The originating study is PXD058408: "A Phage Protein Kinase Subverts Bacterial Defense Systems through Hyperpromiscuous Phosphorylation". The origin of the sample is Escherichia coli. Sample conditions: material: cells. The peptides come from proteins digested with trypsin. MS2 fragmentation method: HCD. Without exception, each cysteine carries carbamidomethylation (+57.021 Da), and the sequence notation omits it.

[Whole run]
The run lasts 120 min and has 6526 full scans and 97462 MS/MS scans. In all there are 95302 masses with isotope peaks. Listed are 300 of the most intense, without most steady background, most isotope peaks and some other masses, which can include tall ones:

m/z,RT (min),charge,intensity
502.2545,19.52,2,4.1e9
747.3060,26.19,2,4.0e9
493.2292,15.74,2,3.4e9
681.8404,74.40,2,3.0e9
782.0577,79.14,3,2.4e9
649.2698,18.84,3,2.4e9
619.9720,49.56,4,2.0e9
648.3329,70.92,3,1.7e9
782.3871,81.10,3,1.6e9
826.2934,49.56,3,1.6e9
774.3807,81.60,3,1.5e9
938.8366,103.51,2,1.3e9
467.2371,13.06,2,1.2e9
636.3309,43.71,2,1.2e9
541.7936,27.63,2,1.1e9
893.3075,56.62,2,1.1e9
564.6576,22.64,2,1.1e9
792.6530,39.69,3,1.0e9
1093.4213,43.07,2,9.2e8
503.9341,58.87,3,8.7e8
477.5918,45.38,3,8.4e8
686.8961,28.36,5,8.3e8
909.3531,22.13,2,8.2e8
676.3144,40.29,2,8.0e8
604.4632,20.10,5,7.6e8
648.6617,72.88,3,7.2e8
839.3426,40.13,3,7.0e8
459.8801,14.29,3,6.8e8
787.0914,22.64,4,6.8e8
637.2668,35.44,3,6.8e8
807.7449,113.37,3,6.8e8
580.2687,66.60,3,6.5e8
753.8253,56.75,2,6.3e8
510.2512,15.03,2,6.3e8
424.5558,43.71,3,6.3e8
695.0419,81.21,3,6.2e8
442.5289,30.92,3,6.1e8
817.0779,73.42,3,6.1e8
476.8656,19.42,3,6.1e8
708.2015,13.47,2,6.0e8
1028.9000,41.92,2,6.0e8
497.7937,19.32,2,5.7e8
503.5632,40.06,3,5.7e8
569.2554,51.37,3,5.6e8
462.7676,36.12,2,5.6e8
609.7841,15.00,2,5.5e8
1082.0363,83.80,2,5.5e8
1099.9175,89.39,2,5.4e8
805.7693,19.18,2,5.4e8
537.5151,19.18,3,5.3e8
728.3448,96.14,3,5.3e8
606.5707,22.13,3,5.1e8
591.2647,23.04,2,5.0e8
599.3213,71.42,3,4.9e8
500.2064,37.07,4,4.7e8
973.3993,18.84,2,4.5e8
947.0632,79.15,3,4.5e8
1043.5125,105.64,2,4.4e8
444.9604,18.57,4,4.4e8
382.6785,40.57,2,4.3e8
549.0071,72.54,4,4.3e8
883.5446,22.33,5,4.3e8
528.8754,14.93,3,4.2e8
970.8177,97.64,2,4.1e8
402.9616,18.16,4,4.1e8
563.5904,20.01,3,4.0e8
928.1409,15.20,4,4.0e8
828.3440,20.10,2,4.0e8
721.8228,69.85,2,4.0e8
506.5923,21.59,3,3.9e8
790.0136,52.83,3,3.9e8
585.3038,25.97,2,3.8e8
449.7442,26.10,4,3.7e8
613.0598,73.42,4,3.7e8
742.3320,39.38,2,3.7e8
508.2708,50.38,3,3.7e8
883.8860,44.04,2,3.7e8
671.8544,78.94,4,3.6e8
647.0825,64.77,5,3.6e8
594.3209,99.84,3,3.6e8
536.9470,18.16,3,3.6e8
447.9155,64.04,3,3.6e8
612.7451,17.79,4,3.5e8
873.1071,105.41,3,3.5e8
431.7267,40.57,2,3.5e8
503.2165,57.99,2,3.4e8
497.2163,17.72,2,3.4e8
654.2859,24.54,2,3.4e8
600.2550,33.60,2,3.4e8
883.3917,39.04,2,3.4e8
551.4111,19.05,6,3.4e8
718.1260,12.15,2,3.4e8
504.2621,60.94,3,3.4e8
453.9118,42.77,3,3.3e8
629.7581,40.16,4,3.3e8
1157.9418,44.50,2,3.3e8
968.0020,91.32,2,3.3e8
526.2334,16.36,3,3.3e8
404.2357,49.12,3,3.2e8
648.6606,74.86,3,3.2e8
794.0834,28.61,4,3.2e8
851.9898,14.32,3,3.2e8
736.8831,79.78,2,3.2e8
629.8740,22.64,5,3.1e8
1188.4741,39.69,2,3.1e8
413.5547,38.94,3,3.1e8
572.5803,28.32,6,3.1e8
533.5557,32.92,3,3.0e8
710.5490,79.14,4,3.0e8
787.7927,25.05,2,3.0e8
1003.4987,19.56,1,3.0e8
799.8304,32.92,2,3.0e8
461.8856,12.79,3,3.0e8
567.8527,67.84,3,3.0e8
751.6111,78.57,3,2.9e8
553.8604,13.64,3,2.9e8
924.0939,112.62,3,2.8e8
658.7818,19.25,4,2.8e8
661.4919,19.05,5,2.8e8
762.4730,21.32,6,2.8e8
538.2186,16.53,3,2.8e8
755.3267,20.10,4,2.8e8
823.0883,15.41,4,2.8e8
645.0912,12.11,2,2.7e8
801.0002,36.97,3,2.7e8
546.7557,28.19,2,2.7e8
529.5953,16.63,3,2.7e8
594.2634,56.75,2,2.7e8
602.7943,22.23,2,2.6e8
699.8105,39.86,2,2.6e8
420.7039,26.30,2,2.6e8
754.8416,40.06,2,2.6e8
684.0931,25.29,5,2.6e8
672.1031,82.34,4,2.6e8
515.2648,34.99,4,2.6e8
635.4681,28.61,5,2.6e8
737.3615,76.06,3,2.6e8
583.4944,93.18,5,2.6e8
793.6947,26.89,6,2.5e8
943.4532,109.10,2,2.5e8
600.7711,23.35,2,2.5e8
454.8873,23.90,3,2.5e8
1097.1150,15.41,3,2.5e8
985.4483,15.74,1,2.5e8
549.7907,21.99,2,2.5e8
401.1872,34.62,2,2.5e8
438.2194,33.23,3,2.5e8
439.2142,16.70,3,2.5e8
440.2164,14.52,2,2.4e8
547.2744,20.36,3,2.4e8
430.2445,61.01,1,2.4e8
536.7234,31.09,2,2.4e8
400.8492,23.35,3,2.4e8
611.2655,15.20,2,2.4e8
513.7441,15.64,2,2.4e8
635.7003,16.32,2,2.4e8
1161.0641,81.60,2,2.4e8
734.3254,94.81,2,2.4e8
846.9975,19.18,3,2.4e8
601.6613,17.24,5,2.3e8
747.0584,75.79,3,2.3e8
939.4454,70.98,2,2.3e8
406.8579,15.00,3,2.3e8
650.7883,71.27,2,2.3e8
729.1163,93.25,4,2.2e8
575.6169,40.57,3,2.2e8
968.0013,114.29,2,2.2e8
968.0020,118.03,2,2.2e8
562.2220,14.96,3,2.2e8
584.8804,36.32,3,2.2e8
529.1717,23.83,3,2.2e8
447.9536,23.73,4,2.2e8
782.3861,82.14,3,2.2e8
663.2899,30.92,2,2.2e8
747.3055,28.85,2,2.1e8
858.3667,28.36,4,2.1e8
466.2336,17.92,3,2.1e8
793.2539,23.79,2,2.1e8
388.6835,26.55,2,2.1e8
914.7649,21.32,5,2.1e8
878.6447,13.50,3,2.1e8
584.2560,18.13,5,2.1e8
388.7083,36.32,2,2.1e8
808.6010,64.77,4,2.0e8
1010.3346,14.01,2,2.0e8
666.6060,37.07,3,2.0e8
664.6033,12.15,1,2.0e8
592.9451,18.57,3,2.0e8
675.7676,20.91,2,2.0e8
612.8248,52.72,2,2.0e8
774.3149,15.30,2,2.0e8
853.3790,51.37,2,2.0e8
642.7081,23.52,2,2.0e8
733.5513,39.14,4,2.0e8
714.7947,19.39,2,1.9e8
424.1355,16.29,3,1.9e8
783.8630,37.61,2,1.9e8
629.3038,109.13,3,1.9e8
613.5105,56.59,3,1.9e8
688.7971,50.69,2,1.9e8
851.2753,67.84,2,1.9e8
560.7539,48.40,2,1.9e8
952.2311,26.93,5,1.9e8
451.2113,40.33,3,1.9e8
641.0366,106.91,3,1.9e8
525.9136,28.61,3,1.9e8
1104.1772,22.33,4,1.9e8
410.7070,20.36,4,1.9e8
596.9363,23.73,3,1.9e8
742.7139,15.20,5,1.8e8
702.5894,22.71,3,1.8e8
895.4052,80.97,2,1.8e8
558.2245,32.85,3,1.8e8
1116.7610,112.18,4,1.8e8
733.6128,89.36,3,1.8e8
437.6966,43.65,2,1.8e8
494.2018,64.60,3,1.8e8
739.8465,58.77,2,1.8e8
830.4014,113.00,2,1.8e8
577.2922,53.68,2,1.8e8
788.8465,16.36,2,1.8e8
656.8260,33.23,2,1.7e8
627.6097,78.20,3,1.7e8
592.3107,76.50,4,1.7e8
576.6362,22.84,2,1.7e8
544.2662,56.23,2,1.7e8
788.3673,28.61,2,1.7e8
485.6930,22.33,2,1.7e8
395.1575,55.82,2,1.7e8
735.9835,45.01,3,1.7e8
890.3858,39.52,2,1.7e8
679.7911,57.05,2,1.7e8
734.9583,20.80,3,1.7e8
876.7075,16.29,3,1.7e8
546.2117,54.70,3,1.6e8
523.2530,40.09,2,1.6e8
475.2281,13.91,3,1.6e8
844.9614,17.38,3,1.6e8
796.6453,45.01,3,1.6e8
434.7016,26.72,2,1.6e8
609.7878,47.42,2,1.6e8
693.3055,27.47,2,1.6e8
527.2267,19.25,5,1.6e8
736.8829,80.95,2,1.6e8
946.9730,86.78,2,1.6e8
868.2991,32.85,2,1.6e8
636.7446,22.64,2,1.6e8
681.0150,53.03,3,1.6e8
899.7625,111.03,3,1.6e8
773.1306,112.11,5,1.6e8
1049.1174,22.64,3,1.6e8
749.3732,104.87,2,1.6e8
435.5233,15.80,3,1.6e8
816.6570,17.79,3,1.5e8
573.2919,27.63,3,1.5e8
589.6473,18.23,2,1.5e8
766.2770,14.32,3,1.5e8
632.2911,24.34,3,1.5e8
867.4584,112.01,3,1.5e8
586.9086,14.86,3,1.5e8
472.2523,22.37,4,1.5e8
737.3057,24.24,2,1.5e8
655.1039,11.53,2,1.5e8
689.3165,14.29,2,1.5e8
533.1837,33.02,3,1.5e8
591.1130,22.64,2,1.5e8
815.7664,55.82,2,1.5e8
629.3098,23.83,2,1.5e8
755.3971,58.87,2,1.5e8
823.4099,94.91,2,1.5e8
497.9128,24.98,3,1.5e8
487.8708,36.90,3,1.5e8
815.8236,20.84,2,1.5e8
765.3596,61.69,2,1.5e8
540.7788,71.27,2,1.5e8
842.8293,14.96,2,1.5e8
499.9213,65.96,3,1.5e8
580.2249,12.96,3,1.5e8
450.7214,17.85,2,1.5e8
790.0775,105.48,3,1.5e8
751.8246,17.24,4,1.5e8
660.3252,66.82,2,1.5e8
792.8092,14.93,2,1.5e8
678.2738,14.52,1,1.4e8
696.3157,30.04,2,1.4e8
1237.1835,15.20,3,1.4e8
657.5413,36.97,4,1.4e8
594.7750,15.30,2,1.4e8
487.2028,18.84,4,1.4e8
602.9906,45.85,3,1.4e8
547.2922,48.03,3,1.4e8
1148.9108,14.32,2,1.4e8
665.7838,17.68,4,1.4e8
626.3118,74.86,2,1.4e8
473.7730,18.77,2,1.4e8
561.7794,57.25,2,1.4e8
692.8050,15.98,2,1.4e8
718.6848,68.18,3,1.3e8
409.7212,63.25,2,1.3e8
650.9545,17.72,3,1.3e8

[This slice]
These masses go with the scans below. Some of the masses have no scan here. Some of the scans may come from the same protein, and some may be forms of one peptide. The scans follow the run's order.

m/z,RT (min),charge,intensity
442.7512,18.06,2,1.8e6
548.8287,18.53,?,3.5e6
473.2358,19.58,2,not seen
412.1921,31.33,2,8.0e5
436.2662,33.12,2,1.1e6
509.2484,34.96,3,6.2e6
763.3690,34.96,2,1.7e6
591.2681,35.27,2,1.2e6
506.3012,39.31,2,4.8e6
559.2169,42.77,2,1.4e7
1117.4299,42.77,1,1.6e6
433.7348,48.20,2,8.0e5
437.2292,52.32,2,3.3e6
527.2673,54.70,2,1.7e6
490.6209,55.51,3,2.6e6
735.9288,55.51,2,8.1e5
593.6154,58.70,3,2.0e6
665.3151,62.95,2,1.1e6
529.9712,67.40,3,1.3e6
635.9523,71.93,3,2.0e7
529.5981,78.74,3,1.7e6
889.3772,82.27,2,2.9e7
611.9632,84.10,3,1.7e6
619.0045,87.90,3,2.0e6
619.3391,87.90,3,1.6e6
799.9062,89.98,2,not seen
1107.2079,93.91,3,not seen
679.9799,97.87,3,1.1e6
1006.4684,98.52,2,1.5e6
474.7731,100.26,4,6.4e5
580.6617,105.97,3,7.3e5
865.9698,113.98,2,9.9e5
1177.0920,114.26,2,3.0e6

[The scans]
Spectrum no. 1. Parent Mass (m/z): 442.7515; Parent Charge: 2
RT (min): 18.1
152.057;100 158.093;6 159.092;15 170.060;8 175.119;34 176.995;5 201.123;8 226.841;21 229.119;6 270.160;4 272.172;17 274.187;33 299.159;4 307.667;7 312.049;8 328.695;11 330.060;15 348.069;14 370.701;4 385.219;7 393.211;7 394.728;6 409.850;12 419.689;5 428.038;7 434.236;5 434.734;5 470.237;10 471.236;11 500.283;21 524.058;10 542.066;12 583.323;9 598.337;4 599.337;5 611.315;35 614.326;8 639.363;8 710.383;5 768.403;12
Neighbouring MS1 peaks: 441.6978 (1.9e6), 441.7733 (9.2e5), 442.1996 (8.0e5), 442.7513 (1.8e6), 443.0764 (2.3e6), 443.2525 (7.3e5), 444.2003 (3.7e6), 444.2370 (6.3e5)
Fragment assignments: y1 +R 175.119, y2 +V 274.187, y4 +PE 500.283, y5(2+) +R 328.695, b2 +VE 229.119, b3 +R 385.219, b5 +PE 611.315, b6 +V 710.383, y1-NH3 158.093, y5-NH3 639.363, y6-NH3 768.403, a2 201.123, a5 583.323, parent-NH3(2+) 434.236, parent-NH3(2+) isotope 434.734
What it could be:
1. VERPEVR [0.99]

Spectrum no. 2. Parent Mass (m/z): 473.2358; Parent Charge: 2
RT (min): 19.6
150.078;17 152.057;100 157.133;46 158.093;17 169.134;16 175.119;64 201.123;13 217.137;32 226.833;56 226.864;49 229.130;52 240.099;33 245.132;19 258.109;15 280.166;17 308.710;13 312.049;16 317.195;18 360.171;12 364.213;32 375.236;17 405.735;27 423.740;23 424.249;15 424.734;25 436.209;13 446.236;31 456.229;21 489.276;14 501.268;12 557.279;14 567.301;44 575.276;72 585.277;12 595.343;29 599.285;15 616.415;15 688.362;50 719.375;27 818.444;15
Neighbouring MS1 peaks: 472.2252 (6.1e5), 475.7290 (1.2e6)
Fragment assignments: y1 +R 175.119, y3 +AA 317.195, y4 +E 446.236, y5 +E 575.276, y6 +I 688.362, b2 +EQ 258.109, y1-NH3 158.093, y2-NH3 229.130, b2-H2O 240.099
What it could be:
1. EQIEEAAR [0.99]

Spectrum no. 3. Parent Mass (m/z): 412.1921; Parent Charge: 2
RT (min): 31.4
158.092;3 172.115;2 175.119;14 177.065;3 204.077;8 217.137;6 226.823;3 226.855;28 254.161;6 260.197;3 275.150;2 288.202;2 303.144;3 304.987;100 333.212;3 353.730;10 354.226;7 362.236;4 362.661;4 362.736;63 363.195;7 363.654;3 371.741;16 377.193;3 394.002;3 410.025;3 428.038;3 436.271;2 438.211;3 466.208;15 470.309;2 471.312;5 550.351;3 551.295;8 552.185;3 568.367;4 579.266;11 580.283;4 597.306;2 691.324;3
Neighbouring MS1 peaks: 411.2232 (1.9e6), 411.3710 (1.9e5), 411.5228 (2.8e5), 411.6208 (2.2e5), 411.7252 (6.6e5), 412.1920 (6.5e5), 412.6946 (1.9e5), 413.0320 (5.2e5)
Fragment assignments: y1 +R 175.119, y3 +MA 377.193, y5 +SD 579.266, y1-NH3 158.092, a2 217.137
What it could be:
1. MISDMAR [0.35]
2. other [0.65]

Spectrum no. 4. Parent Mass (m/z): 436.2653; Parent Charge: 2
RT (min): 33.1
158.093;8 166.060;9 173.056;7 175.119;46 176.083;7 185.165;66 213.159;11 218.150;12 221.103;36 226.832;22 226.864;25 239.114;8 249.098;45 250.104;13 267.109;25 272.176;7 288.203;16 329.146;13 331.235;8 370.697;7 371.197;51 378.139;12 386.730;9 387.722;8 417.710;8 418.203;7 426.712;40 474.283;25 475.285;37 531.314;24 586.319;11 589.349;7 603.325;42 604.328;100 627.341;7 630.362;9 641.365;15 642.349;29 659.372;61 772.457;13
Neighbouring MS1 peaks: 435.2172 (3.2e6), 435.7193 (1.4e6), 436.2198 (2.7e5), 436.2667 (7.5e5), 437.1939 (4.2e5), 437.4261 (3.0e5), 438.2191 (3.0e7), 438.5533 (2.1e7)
Fragment assignments: y2 +AK 218.150, y3 +I 331.235, y5 +AE 531.314, y6 +Q 659.372, y7 +I 772.457, y7(2+) 386.730, b2 +VI 213.159, y6-H2O 641.365, y6-NH3 642.349, a2 185.165, internal QAE 329.146
What it could be:
1. VIQAEIAK [0.99]

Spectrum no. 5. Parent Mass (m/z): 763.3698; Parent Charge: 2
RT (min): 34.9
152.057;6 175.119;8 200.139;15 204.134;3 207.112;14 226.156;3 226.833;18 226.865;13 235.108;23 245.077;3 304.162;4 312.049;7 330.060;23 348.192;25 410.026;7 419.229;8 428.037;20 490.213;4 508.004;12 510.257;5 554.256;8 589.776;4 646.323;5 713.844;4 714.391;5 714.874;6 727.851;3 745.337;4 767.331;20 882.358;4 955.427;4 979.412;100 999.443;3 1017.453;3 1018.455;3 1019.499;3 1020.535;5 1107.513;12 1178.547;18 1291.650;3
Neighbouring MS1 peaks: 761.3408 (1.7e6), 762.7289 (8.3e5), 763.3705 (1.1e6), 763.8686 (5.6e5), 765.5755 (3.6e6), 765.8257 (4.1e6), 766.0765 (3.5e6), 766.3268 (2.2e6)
Fragment assignments: y1 +R 175.119, y2 +E 304.162, y6 767.331, y7 +D 882.358, y8 +P 979.412, y8(2+) 490.213, y9 +K 1107.513, y9(2+) 554.256, y10 +A 1178.547, y10(2+) 589.776, y11(2+) +I 646.323, y12(2+) +Y 727.851, b2 +AY 235.108, b3 +I 348.192, b4 +A 419.229, a2 207.112, internal AK 200.139, internal KP 226.156
What it could be:
1. AYIAKPDYGNEER [0.99]

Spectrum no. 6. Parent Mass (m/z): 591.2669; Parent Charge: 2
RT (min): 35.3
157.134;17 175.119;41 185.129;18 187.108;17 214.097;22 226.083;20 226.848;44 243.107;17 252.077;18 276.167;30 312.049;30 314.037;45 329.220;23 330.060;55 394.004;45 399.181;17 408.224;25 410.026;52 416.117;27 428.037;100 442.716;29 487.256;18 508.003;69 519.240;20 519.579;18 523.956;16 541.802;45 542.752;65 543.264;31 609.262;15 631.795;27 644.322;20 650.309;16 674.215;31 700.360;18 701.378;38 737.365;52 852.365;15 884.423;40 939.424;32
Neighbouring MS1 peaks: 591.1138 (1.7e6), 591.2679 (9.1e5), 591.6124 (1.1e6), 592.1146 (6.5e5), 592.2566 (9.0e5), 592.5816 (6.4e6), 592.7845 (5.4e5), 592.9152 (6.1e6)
Fragment assignments: y3 +FNK 408.224, y6 +PTM 737.365, y8 +SD 939.424, b2 +NQ 243.107, b2-NH3 226.083
What it could be:
1. NQSDPTMFNK [0.90]

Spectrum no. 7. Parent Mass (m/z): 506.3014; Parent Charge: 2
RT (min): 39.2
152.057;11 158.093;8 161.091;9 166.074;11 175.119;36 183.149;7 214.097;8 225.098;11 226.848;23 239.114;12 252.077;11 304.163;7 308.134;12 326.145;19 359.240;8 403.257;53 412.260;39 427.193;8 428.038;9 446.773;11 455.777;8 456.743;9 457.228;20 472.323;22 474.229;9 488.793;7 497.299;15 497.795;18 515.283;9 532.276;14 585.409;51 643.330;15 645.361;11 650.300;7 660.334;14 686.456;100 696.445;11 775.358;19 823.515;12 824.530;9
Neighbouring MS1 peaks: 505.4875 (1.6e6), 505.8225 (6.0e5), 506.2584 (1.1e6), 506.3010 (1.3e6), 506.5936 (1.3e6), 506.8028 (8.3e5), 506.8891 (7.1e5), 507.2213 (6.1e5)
Fragment assignments: y1 +R 175.119, y3 +LA 359.240, y4 +I 472.323, y5 +L 585.409, y6 +T 686.456, y7 +H 823.515, y7(2+) 412.260, y8(2+) +S 455.777, b3 +TSH 326.145, b4 +T 427.193, y1-NH3 158.093, y7-H2O(2+) 403.257, y8-H2O(2+) 446.773, b3-H2O 308.134, a2 161.091, parent-H2O(2+) 497.299, internal SH 225.098, internal HT 239.114
What it could be:
1. TSHTLILAR [0.99]

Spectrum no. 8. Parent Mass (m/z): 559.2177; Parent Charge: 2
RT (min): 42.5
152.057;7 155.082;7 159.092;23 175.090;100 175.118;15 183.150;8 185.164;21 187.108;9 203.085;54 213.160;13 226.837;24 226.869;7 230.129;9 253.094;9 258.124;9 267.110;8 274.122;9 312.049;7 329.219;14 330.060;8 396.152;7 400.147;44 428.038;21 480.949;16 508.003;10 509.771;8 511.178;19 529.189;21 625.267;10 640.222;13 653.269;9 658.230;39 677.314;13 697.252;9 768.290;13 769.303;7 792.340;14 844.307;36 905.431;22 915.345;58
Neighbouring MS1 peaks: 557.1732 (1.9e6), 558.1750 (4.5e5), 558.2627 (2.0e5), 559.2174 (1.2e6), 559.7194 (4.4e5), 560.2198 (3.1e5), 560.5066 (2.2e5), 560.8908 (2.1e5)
Fragment assignments: y3 +HDE 400.147, y4 +E 529.189, y5 +E 658.230, y6 +W 844.307, y7 +A 915.345, b2 +AM 203.085, b3 +A 274.122, y4-H2O 511.178, y5-H2O 640.222, a2 175.090, internal AW-CO 230.129, internal HD 253.094, internal AW 258.124, internal EH 267.110, internal EEH 396.152, immonium W 159.092
What it could be:
1. AMAWEEHDE [0.99]

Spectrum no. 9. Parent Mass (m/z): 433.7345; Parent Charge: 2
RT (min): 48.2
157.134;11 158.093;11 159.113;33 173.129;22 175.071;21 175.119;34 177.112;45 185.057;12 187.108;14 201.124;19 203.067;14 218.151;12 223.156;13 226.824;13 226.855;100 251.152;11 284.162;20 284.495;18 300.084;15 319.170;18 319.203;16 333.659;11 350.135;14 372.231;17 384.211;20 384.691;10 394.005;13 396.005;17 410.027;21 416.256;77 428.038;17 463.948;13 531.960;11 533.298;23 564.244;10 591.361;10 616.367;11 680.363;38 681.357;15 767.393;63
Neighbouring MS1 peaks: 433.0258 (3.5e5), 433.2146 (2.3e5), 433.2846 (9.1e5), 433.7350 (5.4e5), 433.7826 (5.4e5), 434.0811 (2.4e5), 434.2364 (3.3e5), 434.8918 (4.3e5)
Fragment assignments: y2 +AK 218.151, y3 +T 319.203, y5 +DV 533.298, y6 +F 680.363, y7 +S 767.393, b2 +VS 187.108, y2-NH3 201.124, a2 159.113, internal SFD 350.135
What it could be:
1. VSFDVTAK [0.99]

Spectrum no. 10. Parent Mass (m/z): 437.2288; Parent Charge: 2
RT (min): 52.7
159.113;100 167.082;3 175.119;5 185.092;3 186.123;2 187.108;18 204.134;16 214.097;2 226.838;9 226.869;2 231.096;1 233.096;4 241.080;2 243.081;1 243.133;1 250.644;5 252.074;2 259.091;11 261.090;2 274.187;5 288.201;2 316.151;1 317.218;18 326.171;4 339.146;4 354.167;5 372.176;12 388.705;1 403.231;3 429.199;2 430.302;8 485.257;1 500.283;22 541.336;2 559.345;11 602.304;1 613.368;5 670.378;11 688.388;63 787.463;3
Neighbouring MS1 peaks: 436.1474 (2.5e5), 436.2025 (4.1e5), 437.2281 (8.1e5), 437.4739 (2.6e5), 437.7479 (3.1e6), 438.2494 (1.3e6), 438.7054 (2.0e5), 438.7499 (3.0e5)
Fragment assignments: y1 +R 175.119, y2 +V 274.187, y3 +E 403.231, y4 +P 500.283, y4(2+) 250.644, y5 +L 613.368, b2 +EM 261.090, b2-H2O 243.081, a2 233.096
What it could be:
1. EMLPEVR [0.90]
Further peaks fit a co-eluting peptide: SVEEILGK [z=2] - b2 187.108, y2 204.134, b3 316.151, y3 317.218, y4 430.302, y5 559.345, y6 688.388

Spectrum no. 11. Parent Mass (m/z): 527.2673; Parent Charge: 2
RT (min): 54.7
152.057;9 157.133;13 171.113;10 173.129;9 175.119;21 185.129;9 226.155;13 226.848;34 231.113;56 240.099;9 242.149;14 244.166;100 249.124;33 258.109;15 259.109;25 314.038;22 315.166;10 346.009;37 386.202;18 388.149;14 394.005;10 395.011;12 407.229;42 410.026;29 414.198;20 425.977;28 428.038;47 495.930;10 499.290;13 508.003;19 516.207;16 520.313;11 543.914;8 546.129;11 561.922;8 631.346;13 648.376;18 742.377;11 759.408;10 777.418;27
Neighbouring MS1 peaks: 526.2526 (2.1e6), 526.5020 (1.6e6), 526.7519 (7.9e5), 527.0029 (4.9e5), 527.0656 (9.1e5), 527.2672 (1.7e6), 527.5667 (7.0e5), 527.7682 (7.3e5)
Fragment assignments: y2 +PK 244.166, y3 +Y 407.229, y4 +I 520.313, y5 +Q 648.376, y6 +E 777.418, y2-H2O 226.155, y5-NH3 631.346, y6-H2O 759.408, b2-H2O 259.109, b3-H2O 388.149, b4-H2O 516.207, a2 249.124
What it could be:
1. EFEQIYPK [0.99]

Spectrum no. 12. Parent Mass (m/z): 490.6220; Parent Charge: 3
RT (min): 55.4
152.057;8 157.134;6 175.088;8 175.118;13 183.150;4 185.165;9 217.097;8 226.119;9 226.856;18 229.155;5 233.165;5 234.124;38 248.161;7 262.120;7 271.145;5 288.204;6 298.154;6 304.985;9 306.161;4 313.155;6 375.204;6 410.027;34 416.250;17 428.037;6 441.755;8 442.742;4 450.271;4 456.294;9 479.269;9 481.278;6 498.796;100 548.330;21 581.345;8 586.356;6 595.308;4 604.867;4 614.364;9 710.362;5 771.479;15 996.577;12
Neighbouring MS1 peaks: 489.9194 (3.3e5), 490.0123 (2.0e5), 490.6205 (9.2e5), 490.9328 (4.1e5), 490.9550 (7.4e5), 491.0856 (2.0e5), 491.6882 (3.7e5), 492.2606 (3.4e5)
Fragment assignments: y2 +TK 248.161, y4 +PA 416.250, y6 +AV 586.356, y8 +GK 771.479, y9(2+) +Q 450.271, y10 +P 996.577, y10(2+) 498.796, y11(2+) +V 548.330, y12(2+) +L 604.867, b2 +NF 262.120, b3 +L 375.204, y9-NH3(2+) 441.755, a2 234.124, internal PQ 226.119, internal PQGKAV 581.345
What it could be:
1. NFLVPQGKAVPATK [0.99]

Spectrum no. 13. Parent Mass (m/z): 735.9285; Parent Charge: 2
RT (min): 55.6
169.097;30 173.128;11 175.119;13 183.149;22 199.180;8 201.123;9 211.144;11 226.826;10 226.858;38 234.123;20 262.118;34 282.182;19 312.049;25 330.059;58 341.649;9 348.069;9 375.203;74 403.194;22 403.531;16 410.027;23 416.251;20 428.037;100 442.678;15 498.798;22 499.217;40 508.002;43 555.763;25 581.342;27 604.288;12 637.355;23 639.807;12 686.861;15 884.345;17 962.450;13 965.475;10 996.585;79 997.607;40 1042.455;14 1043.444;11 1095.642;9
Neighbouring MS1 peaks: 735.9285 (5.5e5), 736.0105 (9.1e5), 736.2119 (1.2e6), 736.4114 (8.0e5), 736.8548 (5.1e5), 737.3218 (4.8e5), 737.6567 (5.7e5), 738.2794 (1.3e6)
Fragment assignments: y4 416.251, y10 996.585, y10(2+) 498.798, y11 +V 1095.642, b2 +NF 262.118, b3 +L 375.203, a2 234.123, internal PQGKAV 581.342
What it could be:
1. NFLVPQGKAVPATK at M+1 [0.45]
2. other [0.55]

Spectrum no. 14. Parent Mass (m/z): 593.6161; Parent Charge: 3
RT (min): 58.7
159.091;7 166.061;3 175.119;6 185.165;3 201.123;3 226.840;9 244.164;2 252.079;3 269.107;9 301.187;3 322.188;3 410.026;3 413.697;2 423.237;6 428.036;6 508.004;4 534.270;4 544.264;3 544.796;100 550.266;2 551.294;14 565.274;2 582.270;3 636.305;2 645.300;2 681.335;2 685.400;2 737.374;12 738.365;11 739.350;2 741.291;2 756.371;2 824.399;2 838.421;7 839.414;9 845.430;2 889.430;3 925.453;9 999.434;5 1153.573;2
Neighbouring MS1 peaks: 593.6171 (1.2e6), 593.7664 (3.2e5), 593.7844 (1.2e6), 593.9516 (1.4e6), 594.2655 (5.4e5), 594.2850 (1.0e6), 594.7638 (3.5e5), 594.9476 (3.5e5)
Fragment assignments: y1 +R 175.119, y2 +F 322.188, y3 +T 423.237, y4 +Q 551.294, y5 +W 737.374, y6 +T 838.421, y7 +S 925.453, y9 +DL 1153.573, y13(2+) 824.399, b2 +MH 269.107, y4-NH3 534.270, immonium W 159.091
What it could be:
1. MHNDKDLSTWQTFR [0.99]
Further peaks fit a co-eluting peptide: STCTGVEMFR [z=2] - y4 582.270, y5 681.335, y6 738.365, y7 839.414, y8 999.434

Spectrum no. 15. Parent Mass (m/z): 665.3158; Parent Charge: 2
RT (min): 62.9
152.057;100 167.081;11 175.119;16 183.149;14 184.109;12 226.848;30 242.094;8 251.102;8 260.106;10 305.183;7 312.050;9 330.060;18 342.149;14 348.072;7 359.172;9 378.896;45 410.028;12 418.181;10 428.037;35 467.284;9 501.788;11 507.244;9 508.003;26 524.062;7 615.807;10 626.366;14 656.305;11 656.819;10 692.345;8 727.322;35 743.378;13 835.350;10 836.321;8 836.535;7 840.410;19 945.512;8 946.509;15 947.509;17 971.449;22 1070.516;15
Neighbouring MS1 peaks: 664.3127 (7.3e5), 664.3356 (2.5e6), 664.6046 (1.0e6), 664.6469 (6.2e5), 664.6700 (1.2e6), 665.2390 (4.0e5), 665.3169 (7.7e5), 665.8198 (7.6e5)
Fragment assignments: y3 +SAK 305.183, y5 +SD 507.244, y7 +GY 727.322, y8 +I 840.410, y9 +M 971.449, y10 +V 1070.516, b2 +QM 260.106, b3 +V 359.172, b2-H2O 242.094, b3-NH3 342.149, parent-H2O(2+) 656.305
What it could be:
1. QMVMIGYSDSAK [0.99]

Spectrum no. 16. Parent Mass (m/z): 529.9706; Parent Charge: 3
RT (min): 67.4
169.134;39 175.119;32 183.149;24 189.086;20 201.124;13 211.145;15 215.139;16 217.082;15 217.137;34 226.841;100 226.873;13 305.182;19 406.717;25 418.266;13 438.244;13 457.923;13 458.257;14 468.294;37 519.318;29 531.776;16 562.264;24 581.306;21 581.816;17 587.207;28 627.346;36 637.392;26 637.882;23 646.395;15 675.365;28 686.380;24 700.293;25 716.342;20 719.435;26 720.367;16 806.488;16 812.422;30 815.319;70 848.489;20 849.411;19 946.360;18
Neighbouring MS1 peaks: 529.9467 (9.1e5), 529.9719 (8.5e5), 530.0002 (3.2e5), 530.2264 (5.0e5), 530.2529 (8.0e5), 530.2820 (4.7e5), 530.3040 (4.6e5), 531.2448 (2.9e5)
Fragment assignments: y3 +ASK 305.182, y4 +I 418.266, y5 +T 519.318, y7 +TV 719.435, y8 +E 848.489, b6 627.346, y4-NH3(2+) 201.124
What it could be:
1. AEKINALETVTIASK [0.90]

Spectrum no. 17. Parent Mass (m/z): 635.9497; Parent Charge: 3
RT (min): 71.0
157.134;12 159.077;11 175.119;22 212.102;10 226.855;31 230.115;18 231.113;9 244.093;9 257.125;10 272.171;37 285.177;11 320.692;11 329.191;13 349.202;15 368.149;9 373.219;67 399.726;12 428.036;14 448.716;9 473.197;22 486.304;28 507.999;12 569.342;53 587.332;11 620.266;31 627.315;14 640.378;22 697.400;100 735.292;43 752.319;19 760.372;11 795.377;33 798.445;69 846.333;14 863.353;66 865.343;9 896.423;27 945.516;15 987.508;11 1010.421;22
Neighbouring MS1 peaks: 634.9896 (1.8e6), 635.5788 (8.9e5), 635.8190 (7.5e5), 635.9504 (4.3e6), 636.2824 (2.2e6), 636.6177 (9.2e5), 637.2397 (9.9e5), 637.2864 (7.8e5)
Fragment assignments: y1 +R 175.119, y2 +P 272.171, y3 +T 373.219, y4 +I 486.304, y7 +GAT[Phospho] 795.377, y8 +T 896.423, y8(2+) 448.716, b5 473.197, b6 +F 620.266, b7 +D 735.292, b7(2+) 368.149, b8 +Q 863.353, b9 +F 1010.421, y5-H3PO4 569.342, y5-H3PO4(2+) 285.177, y6-H3PO4 640.378, y6-H3PO4(2+) 320.692, y7-H3PO4 697.400, y7-H3PO4(2+) 349.202, y8-H3PO4 798.445, y8-H3PO4(2+) 399.726, y9-H3PO4 945.516, b8-NH3 846.333, internal TG 159.077, internal TGA-H2O 212.102, internal TGA 230.115, internal DQ 244.093
What it could be:
1. KDGGDFDQFTGAT[Phospho]ITPR [0.99]

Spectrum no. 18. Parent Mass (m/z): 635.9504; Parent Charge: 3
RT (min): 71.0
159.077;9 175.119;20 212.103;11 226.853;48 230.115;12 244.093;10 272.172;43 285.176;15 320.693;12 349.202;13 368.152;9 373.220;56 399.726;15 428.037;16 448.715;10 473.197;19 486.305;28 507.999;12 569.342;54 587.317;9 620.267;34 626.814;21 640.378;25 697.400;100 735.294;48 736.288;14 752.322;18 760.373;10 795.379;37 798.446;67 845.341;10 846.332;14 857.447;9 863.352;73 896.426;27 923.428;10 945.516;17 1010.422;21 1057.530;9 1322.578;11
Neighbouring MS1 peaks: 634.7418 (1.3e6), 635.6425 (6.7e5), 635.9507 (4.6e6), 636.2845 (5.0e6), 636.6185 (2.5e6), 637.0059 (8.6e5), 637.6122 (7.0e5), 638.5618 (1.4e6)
Same precursor as scan 17 and at about the same time. Recurring here: that scan's b9, y1, y2, y3, y4, y7, y8 and y8(2+).
Fragment assignments: y1 +R 175.119, y2 +P 272.172, y3 +T 373.220, y4 +I 486.305, y7 +GAT[Phospho] 795.379, y8 +T 896.426, y8(2+) 448.715, b5 473.197, b6 +F 620.267, b7 +D 735.294, b7(2+) 368.152, b8 +Q 863.352, b9 +F 1010.422, y5-H3PO4 569.342, y5-H3PO4(2+) 285.176, y6-H3PO4 640.378, y6-H3PO4(2+) 320.693, y7-H3PO4 697.400, y7-H3PO4(2+) 349.202, y8-H3PO4 798.446, y8-H3PO4(2+) 399.726, y9-H3PO4 945.516, b8-H2O 845.341, b8-NH3 846.332, internal TG 159.077, internal TGA-H2O 212.103, internal TGA 230.115, internal DQ 244.093
What it could be:
1. KDGGDFDQFTGAT[Phospho]ITPR [0.99]

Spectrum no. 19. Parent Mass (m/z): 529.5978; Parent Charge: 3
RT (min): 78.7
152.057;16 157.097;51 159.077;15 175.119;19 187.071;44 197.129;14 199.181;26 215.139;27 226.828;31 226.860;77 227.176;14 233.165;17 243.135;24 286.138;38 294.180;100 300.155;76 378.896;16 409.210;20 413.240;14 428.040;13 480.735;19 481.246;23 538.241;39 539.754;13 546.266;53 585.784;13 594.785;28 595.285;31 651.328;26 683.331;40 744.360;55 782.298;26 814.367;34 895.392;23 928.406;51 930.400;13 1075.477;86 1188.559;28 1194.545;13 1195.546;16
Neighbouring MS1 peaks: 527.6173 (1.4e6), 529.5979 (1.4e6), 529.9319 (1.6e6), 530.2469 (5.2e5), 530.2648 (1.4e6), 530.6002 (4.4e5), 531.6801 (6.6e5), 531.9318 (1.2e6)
Fragment assignments: y2 +FK 294.180, y3 +D 409.210, y4 +H 546.266, y5 +H 683.331, y6 +M 814.367, y7 +N 928.406, y8 +F 1075.477, y8(2+) 538.241, y9 +L 1188.559, y9(2+) 594.785, y10(2+) +L 651.328, y12(2+) +GE 744.360, b2 +VG 157.097, b3 +E 286.138, y9-H2O(2+) 585.784, internal GE-CO 159.077, internal GE 187.071, internal LL-CO 199.181, internal EL-CO 215.139, internal LL 227.176, internal EL 243.135, internal GEL 300.155, internal GELL 413.240, y9(2+) isotope 595.285
What it could be:
1. VGELLFNMHHDFK [0.99]

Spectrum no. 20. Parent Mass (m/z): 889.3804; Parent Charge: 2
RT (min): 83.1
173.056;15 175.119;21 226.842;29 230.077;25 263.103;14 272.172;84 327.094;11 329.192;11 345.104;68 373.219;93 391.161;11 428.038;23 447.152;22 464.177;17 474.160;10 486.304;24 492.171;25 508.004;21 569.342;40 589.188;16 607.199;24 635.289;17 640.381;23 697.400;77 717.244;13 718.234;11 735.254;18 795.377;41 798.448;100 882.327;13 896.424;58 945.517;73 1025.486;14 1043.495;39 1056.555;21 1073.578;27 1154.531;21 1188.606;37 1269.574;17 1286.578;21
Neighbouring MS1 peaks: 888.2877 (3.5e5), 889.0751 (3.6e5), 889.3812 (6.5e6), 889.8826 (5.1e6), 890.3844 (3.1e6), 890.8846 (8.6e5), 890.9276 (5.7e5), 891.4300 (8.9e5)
Against scan 17, the neutral mass is about 128.08 Da lighter. The peaks in common include scan 17's y1, y2, y3, y4, y7 and y8. Moved by the same mass: that scan's b7 to 607.199 (b6 here), b9 to 882.327 (b8 here).
Fragment assignments: y1 +R 175.119, y2 +P 272.172, y3 +T 373.219, y4 +I 486.304, y7 +GAT[Phospho] 795.377, y8 +T 896.424, y9 +F 1043.495, y11 +DQ 1286.578, b2 +DG 173.056, b3 +G 230.077, b4 +D 345.104, b5 +F 492.171, b6 +D 607.199, b7 +Q 735.254, b8 +F 882.327, y5-H3PO4 569.342, y6-H3PO4 640.381, y7-H3PO4 697.400, y8-H3PO4 798.448, y9-H3PO4 945.517, y9-H2O 1025.486, y10-H3PO4 1073.578, y10-NH3 1154.531, y11-H3PO4 1188.606, b4-H2O 327.094, b5-H2O 474.160, b6-H2O 589.188, b7-H2O 717.244, b7-NH3 718.234, a5 464.177, internal DF 263.103, internal FDQ 391.161
What it could be:
1. DGGDFDQFTGAT[Phospho]ITPR [0.95]

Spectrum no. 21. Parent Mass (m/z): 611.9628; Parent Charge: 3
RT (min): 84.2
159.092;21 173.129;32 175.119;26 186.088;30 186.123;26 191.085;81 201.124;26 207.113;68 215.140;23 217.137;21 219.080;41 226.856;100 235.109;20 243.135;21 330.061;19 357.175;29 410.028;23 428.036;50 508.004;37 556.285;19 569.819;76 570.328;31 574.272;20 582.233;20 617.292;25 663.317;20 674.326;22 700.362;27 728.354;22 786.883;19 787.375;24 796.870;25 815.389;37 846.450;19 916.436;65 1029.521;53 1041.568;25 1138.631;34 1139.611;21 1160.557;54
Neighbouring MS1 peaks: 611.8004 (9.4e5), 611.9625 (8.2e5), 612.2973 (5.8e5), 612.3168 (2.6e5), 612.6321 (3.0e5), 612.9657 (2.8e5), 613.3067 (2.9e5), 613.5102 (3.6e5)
Fragment assignments: y6 700.362, y7 +D 815.389, y8 +T 916.436, y9 +L 1029.521, y10 +M 1160.557, b2 +SM 219.080, a2 191.085, internal LEN 357.175
What it could be:
1. SMLENVMLTDSVETHK [0.90]

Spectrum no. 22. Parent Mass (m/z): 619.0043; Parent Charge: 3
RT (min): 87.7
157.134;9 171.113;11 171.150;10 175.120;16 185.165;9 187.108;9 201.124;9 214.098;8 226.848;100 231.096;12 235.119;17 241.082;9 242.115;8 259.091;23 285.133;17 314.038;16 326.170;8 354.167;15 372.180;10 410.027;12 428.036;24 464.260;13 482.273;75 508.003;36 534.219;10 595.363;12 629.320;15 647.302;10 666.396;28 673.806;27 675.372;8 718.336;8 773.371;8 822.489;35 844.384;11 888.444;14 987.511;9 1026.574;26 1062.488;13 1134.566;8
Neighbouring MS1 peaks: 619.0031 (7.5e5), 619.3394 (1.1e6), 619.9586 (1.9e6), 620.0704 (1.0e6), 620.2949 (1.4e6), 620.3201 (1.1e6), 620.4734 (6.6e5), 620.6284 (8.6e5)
Fragment assignments: y4 482.273, y5 +I 595.363, y6 +A 666.396, y8 +GV 822.489, y10 +GF 1026.574, b2 +EE 259.091, b3 +I 372.180, y4-H2O 464.260, b2-H2O 241.082, b3-H2O 354.167, a2 231.096
What it could be:
1. EEIVTTGVGFGVAIPHTK [0.90]
Further peaks fit a co-eluting peptide: GLADDDHFVGLAIDEDR [z=3] - b2 171.113, y1 175.120, y4 534.219, y5 647.302, y6 718.336, y8 888.444, y9 987.511

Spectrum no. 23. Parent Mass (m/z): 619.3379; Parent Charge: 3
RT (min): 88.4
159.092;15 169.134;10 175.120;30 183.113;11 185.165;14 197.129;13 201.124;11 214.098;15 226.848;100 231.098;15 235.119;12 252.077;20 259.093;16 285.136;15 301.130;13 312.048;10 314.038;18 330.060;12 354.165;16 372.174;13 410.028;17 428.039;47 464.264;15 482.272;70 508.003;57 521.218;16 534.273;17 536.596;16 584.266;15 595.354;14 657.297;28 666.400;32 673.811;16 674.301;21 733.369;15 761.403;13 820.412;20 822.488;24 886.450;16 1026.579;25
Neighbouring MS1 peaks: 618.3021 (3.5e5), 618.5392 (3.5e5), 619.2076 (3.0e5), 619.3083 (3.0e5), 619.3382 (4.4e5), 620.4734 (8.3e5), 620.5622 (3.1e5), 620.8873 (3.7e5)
Fragment assignments: y4 482.272, y5 +I 595.354, y6 +A 666.400, y8 +GV 822.488, y10 +GF 1026.579, b2 +EE 259.093, b3 +I 372.174, b9 886.450, y4-H2O 464.264, b3-H2O 354.165, a2 231.098
What it could be:
1. EEIVTTGVGFGVAIPHTK at M+1 [0.90]

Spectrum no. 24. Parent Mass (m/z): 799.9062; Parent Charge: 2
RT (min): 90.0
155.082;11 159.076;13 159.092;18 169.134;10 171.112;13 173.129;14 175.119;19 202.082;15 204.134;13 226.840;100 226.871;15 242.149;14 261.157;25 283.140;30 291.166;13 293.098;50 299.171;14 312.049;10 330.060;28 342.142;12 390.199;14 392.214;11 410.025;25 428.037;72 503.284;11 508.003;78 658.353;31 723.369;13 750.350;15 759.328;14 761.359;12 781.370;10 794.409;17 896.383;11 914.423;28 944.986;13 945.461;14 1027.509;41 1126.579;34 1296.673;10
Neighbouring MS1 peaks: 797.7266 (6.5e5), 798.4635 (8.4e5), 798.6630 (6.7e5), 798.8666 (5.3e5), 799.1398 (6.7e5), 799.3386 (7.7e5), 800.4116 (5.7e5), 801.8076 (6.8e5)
Fragment assignments: y4 392.214, y8 914.423, y9 +I 1027.509, y10 +V 1126.579, y12 +GL 1296.673, b2 +SN 202.082, b4-H2O 342.142
What it could be:
1. SNTGLVIDPYFSGTK [0.90]

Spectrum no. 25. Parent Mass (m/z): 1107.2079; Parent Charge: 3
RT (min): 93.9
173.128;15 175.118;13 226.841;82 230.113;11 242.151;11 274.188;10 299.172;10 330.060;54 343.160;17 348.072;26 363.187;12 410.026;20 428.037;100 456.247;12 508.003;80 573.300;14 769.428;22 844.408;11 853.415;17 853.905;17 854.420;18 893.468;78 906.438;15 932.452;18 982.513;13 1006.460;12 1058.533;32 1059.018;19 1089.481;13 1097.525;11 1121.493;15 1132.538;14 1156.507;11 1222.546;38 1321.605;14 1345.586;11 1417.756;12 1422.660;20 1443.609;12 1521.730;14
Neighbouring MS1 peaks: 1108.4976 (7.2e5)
Fragment assignments: y3 +SEK 363.187, y9 1006.460, y10 +D 1121.493, y11 +T 1222.546, y12 +V 1321.605, y13 +T 1422.660, y14 +V 1521.730, y17(2+) +NEV 932.452, b3 +VNE 343.160, b4 +I 456.247
What it could be:
1. VNEILQADAINGTDNEVVTVTDENTGEISEK at M+2 [0.75]
2. VNEILQADAIN[Deamidated]GTDNEVVTVTDENTGEISEK at M+1 [0.10]
3. other [0.15]
Deamidation and a 13C precursor both add about 1 Da.

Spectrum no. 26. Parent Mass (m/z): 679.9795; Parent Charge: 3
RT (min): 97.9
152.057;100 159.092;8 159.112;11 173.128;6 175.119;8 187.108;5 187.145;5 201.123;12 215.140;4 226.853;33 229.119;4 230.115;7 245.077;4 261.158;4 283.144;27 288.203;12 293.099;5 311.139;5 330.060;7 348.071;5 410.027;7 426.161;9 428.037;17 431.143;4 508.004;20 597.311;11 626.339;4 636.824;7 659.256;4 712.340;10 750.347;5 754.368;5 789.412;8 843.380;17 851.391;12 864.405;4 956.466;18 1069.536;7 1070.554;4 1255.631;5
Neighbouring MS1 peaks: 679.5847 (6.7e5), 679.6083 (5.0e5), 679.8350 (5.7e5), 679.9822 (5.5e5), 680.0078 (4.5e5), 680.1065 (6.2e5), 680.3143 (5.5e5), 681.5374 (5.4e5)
Fragment assignments: y1 +R 175.119, y2 +L 288.203, y5 +GHD 597.311, y6 +D 712.340, y7 +M 843.380, y8 +L 956.466, y9 +I 1069.536, y11 +GE 1255.631, y13(2+) +DE 750.347, y15(2+) +DI 864.405, b2 +FY 311.139, b3 +D 426.161, a2 283.144, internal DEGE 431.143
What it could be:
1. FYDIDEGEILMDGHDLR [0.99]

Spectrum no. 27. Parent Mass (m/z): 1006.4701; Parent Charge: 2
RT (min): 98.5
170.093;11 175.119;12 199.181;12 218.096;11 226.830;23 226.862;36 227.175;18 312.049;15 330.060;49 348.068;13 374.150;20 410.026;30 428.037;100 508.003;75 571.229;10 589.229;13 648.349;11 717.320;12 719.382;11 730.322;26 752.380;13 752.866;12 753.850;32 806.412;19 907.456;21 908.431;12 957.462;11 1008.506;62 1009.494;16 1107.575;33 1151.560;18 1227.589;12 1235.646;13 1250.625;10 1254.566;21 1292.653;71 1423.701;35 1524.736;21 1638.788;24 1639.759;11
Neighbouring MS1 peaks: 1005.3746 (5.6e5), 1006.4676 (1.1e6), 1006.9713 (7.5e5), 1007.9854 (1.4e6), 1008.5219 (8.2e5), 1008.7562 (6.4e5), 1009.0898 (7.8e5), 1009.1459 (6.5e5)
Fragment assignments: y5 648.349, y6 +A 719.382, y7 +S 806.412, y8 +T 907.456, y9 +T 1008.506, y10 +V 1107.575, y11 +Q 1235.646, y12 +G 1292.653, y13 +M 1423.701, y14 +T 1524.736, y15 +N 1638.788, b3 +NMQ 374.150, b5-H2O 571.229, a2 218.096
What it could be:
1. NMQNTMGQVTTSAEQMLK [0.99]

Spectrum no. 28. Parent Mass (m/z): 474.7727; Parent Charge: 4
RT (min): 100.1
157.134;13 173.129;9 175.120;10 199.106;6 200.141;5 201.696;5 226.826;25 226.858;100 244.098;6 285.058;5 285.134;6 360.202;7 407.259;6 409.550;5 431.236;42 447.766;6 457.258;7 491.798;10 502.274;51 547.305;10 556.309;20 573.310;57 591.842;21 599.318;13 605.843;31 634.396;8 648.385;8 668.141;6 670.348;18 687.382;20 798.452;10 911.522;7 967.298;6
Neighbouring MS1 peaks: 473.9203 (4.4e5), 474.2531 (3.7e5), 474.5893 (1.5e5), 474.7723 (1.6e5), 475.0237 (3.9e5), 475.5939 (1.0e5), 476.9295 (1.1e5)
Fragment assignments: y1 +R 175.120, y3 +NA 360.202, y4 +A 431.236, y5 +A 502.274, y6 +A 573.310, b5 599.318, b6 +A 670.348, b7 +K 798.452, b8 +L 911.522, b10(2+) +AE 556.309, b11(2+) +V 605.843, b10-H2O(2+) 547.305, internal AK 200.141
What it could be:
1. RAELEAKLAEVLAAANAR [0.99]

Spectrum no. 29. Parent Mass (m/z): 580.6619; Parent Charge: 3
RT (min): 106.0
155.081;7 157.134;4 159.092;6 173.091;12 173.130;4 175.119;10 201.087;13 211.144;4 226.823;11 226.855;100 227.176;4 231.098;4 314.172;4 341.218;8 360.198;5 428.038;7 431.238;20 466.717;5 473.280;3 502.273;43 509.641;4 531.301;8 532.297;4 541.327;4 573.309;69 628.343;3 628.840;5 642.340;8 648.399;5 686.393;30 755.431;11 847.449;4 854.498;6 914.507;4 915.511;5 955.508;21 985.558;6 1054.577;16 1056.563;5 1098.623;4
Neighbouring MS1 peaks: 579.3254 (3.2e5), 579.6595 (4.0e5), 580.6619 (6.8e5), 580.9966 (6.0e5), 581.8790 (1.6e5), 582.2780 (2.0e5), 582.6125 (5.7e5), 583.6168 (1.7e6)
Compared with scan 28, the neutral mass is about 156.10 Da lighter. The peaks in common include scan 28's y1, y3, y4, y5 and y6. Moved by the same mass: that scan's b7 to 642.340 (b6 here), b8 to 755.431 (b7 here).
Fragment assignments: y1 +R 175.119, y3 +NA 360.198, y4 +A 431.238, y5 +A 502.273, y6 +A 573.309, y7 +L 686.393, y9 +EV 914.507, y11 +LA 1098.623, b2 +AE 201.087, b3 +L 314.172, b6 +EAK 642.340, b7 +L 755.431, b9 +AE 955.508, b10 +V 1054.577, a2 173.091
What it could be:
1. AELEAKLAEVLAAANAR [0.99]

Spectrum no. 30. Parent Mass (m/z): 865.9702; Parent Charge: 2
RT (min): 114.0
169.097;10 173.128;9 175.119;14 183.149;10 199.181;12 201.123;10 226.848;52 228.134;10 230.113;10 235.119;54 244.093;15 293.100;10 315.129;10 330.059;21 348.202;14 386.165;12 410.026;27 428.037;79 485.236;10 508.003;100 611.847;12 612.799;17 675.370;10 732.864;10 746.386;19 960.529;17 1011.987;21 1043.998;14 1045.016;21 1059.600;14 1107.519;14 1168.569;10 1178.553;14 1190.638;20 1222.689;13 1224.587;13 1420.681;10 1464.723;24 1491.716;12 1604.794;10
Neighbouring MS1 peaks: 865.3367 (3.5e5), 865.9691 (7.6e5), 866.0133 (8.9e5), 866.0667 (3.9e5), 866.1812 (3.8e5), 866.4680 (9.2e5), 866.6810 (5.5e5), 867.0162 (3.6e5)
Fragment assignments: y1 +R 175.119, y10 960.529, y11 +V 1059.600, y12 +M 1190.638, a2 201.123
What it could be:
1. VEQALMVTIAGIAAGMR [0.90]

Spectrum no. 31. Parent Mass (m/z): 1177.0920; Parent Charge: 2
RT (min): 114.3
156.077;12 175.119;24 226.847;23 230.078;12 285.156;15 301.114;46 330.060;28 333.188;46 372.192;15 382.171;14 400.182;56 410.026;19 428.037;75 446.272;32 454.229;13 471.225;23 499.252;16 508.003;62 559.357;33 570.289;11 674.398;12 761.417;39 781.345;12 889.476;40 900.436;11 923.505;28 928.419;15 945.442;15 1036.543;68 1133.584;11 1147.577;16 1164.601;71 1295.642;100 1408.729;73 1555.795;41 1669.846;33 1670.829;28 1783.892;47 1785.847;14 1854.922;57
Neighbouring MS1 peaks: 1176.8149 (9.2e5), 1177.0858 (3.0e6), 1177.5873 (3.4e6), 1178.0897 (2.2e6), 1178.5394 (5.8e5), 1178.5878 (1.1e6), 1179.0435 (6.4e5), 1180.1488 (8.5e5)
Fragment assignments: y1 +R 175.119, y3 +GT 333.188, y4 +L 446.272, y5 +I 559.357, y7 +SD 761.417, y8 +Q 889.476, y9 +F 1036.543, y10 +Q 1164.601, y11 +M 1295.642, y12 +L 1408.729, y13 +F 1555.795, y14 +N 1669.846, y15 +N 1783.892, y16 +A 1854.922, b5 400.182, b6 +V 499.252, b7 +A 570.289, b10 +NNF 945.442, y10-NH3 1147.577, b5-H2O 382.171, b9-NH3 781.345, b10-NH3 928.419, internal DGG 230.078, internal VAN 285.156, internal DGGA 301.114
What it could be:
1. VDGGAVANNFLMQFQSDILGTR [0.99]

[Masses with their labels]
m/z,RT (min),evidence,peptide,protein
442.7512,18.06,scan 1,VERPEVR,glpK
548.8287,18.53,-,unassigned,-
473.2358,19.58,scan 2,EQIEEAAR,msbA
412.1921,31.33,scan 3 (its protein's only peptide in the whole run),MISDMAR (only a guess),"rnlA, if the peptide is right (rests on one peptide)"
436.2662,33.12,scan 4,VIQAEIAK,-
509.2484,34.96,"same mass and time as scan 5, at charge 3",AYIAKPDYGNEER,-
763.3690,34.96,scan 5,AYIAKPDYGNEER,-
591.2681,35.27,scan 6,NQSDPTMFNK,ilvN
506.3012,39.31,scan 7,TSHTLILAR,fryA
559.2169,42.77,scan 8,AMAWEEHDE,glpK
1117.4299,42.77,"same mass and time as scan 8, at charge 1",AMAWEEHDE,glpK
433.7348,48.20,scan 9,VSFDVTAK,-
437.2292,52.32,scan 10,EMLPEVR,glpK
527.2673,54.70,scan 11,EFEQIYPK,glpK
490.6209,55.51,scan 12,NFLVPQGKAVPATK,rplI
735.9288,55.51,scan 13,NFLVPQGKAVPATK at M+1 (only a guess),"rplI, if the peptide is right"
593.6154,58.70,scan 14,MHNDKDLSTWQTFR,msbA
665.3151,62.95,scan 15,QMVMIGYSDSAK,ppc
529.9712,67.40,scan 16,AEKINALETVTIASK,rplI
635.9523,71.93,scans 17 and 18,KDGGDFDQFTGAT[Phospho]ITPR,rsxG
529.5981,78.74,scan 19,VGELLFNMHHDFK,cmoA
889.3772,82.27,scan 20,DGGDFDQFTGAT[Phospho]ITPR,rsxG
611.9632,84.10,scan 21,SMLENVMLTDSVETHK,cmoA
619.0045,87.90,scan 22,EEIVTTGVGFGVAIPHTK,fryA
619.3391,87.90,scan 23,EEIVTTGVGFGVAIPHTK at M+1,fryA
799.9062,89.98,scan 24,SNTGLVIDPYFSGTK,glpK
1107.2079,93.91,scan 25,VNEILQADAINGTDNEVVTVTDENTGEISEK at M+2 (uncertain),-
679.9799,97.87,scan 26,FYDIDEGEILMDGHDLR,msbA
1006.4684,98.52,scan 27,NMQNTMGQVTTSAEQMLK,msbA
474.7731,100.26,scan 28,RAELEAKLAEVLAAANAR,rplI
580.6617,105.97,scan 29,AELEAKLAEVLAAANAR,rplI
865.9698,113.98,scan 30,VEQALMVTIAGIAAGMR,ppc
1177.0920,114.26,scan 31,VDGGAVANNFLMQFQSDILGTR,glpK

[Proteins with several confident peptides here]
- Scans 1, 8, 10, 11, 24 and 31: 6 peptides of Glycerol kinase (glpK, P0A6F4). These scans cover residues 35-42, 127-141, 213-219, 409-437 and 494-502 of its 502 residues.
- Scans 2, 14, 26 and 27: 4 peptides of ATP-dependent lipid A-core flippase (msbA, P60753). These scans cover residues 1-14, 195-212, 392-408 and 448-455 of its 582 residues.
- Scans 7, 22 and 23: 2 peptides of Multiphosphoryl transfer protein (fryA, Q8XBQ8). These scans cover residues 296-304 and 732-749 of its 831 residues.
- Scans 12, 16, 28 and 29: 4 peptides of Large ribosomal subunit protein bL9 (rplI, P0A7R3). These scans cover residues 28-41 and 51-83 of its 149 residues. Scan 13 may belong here too.
- Scans 15 and 30: 2 peptides of Phosphoenolpyruvate carboxylase (ppc, Q8X743). These scans cover residues 535-546 and 864-880 of its 883 residues.
- Scans 17, 18 and 20: 2 peptides of Ion-translocating oxidoreductase complex subunit G (rsxG, P77285). These scans cover residues 162-178 of its 206 residues.
- Scans 19 and 21: 2 peptides of Carboxy-S-adenosyl-L-methionine synthase (cmoA, Q8XCH6). These scans cover residues 173-185 and 200-215 of its 247 residues.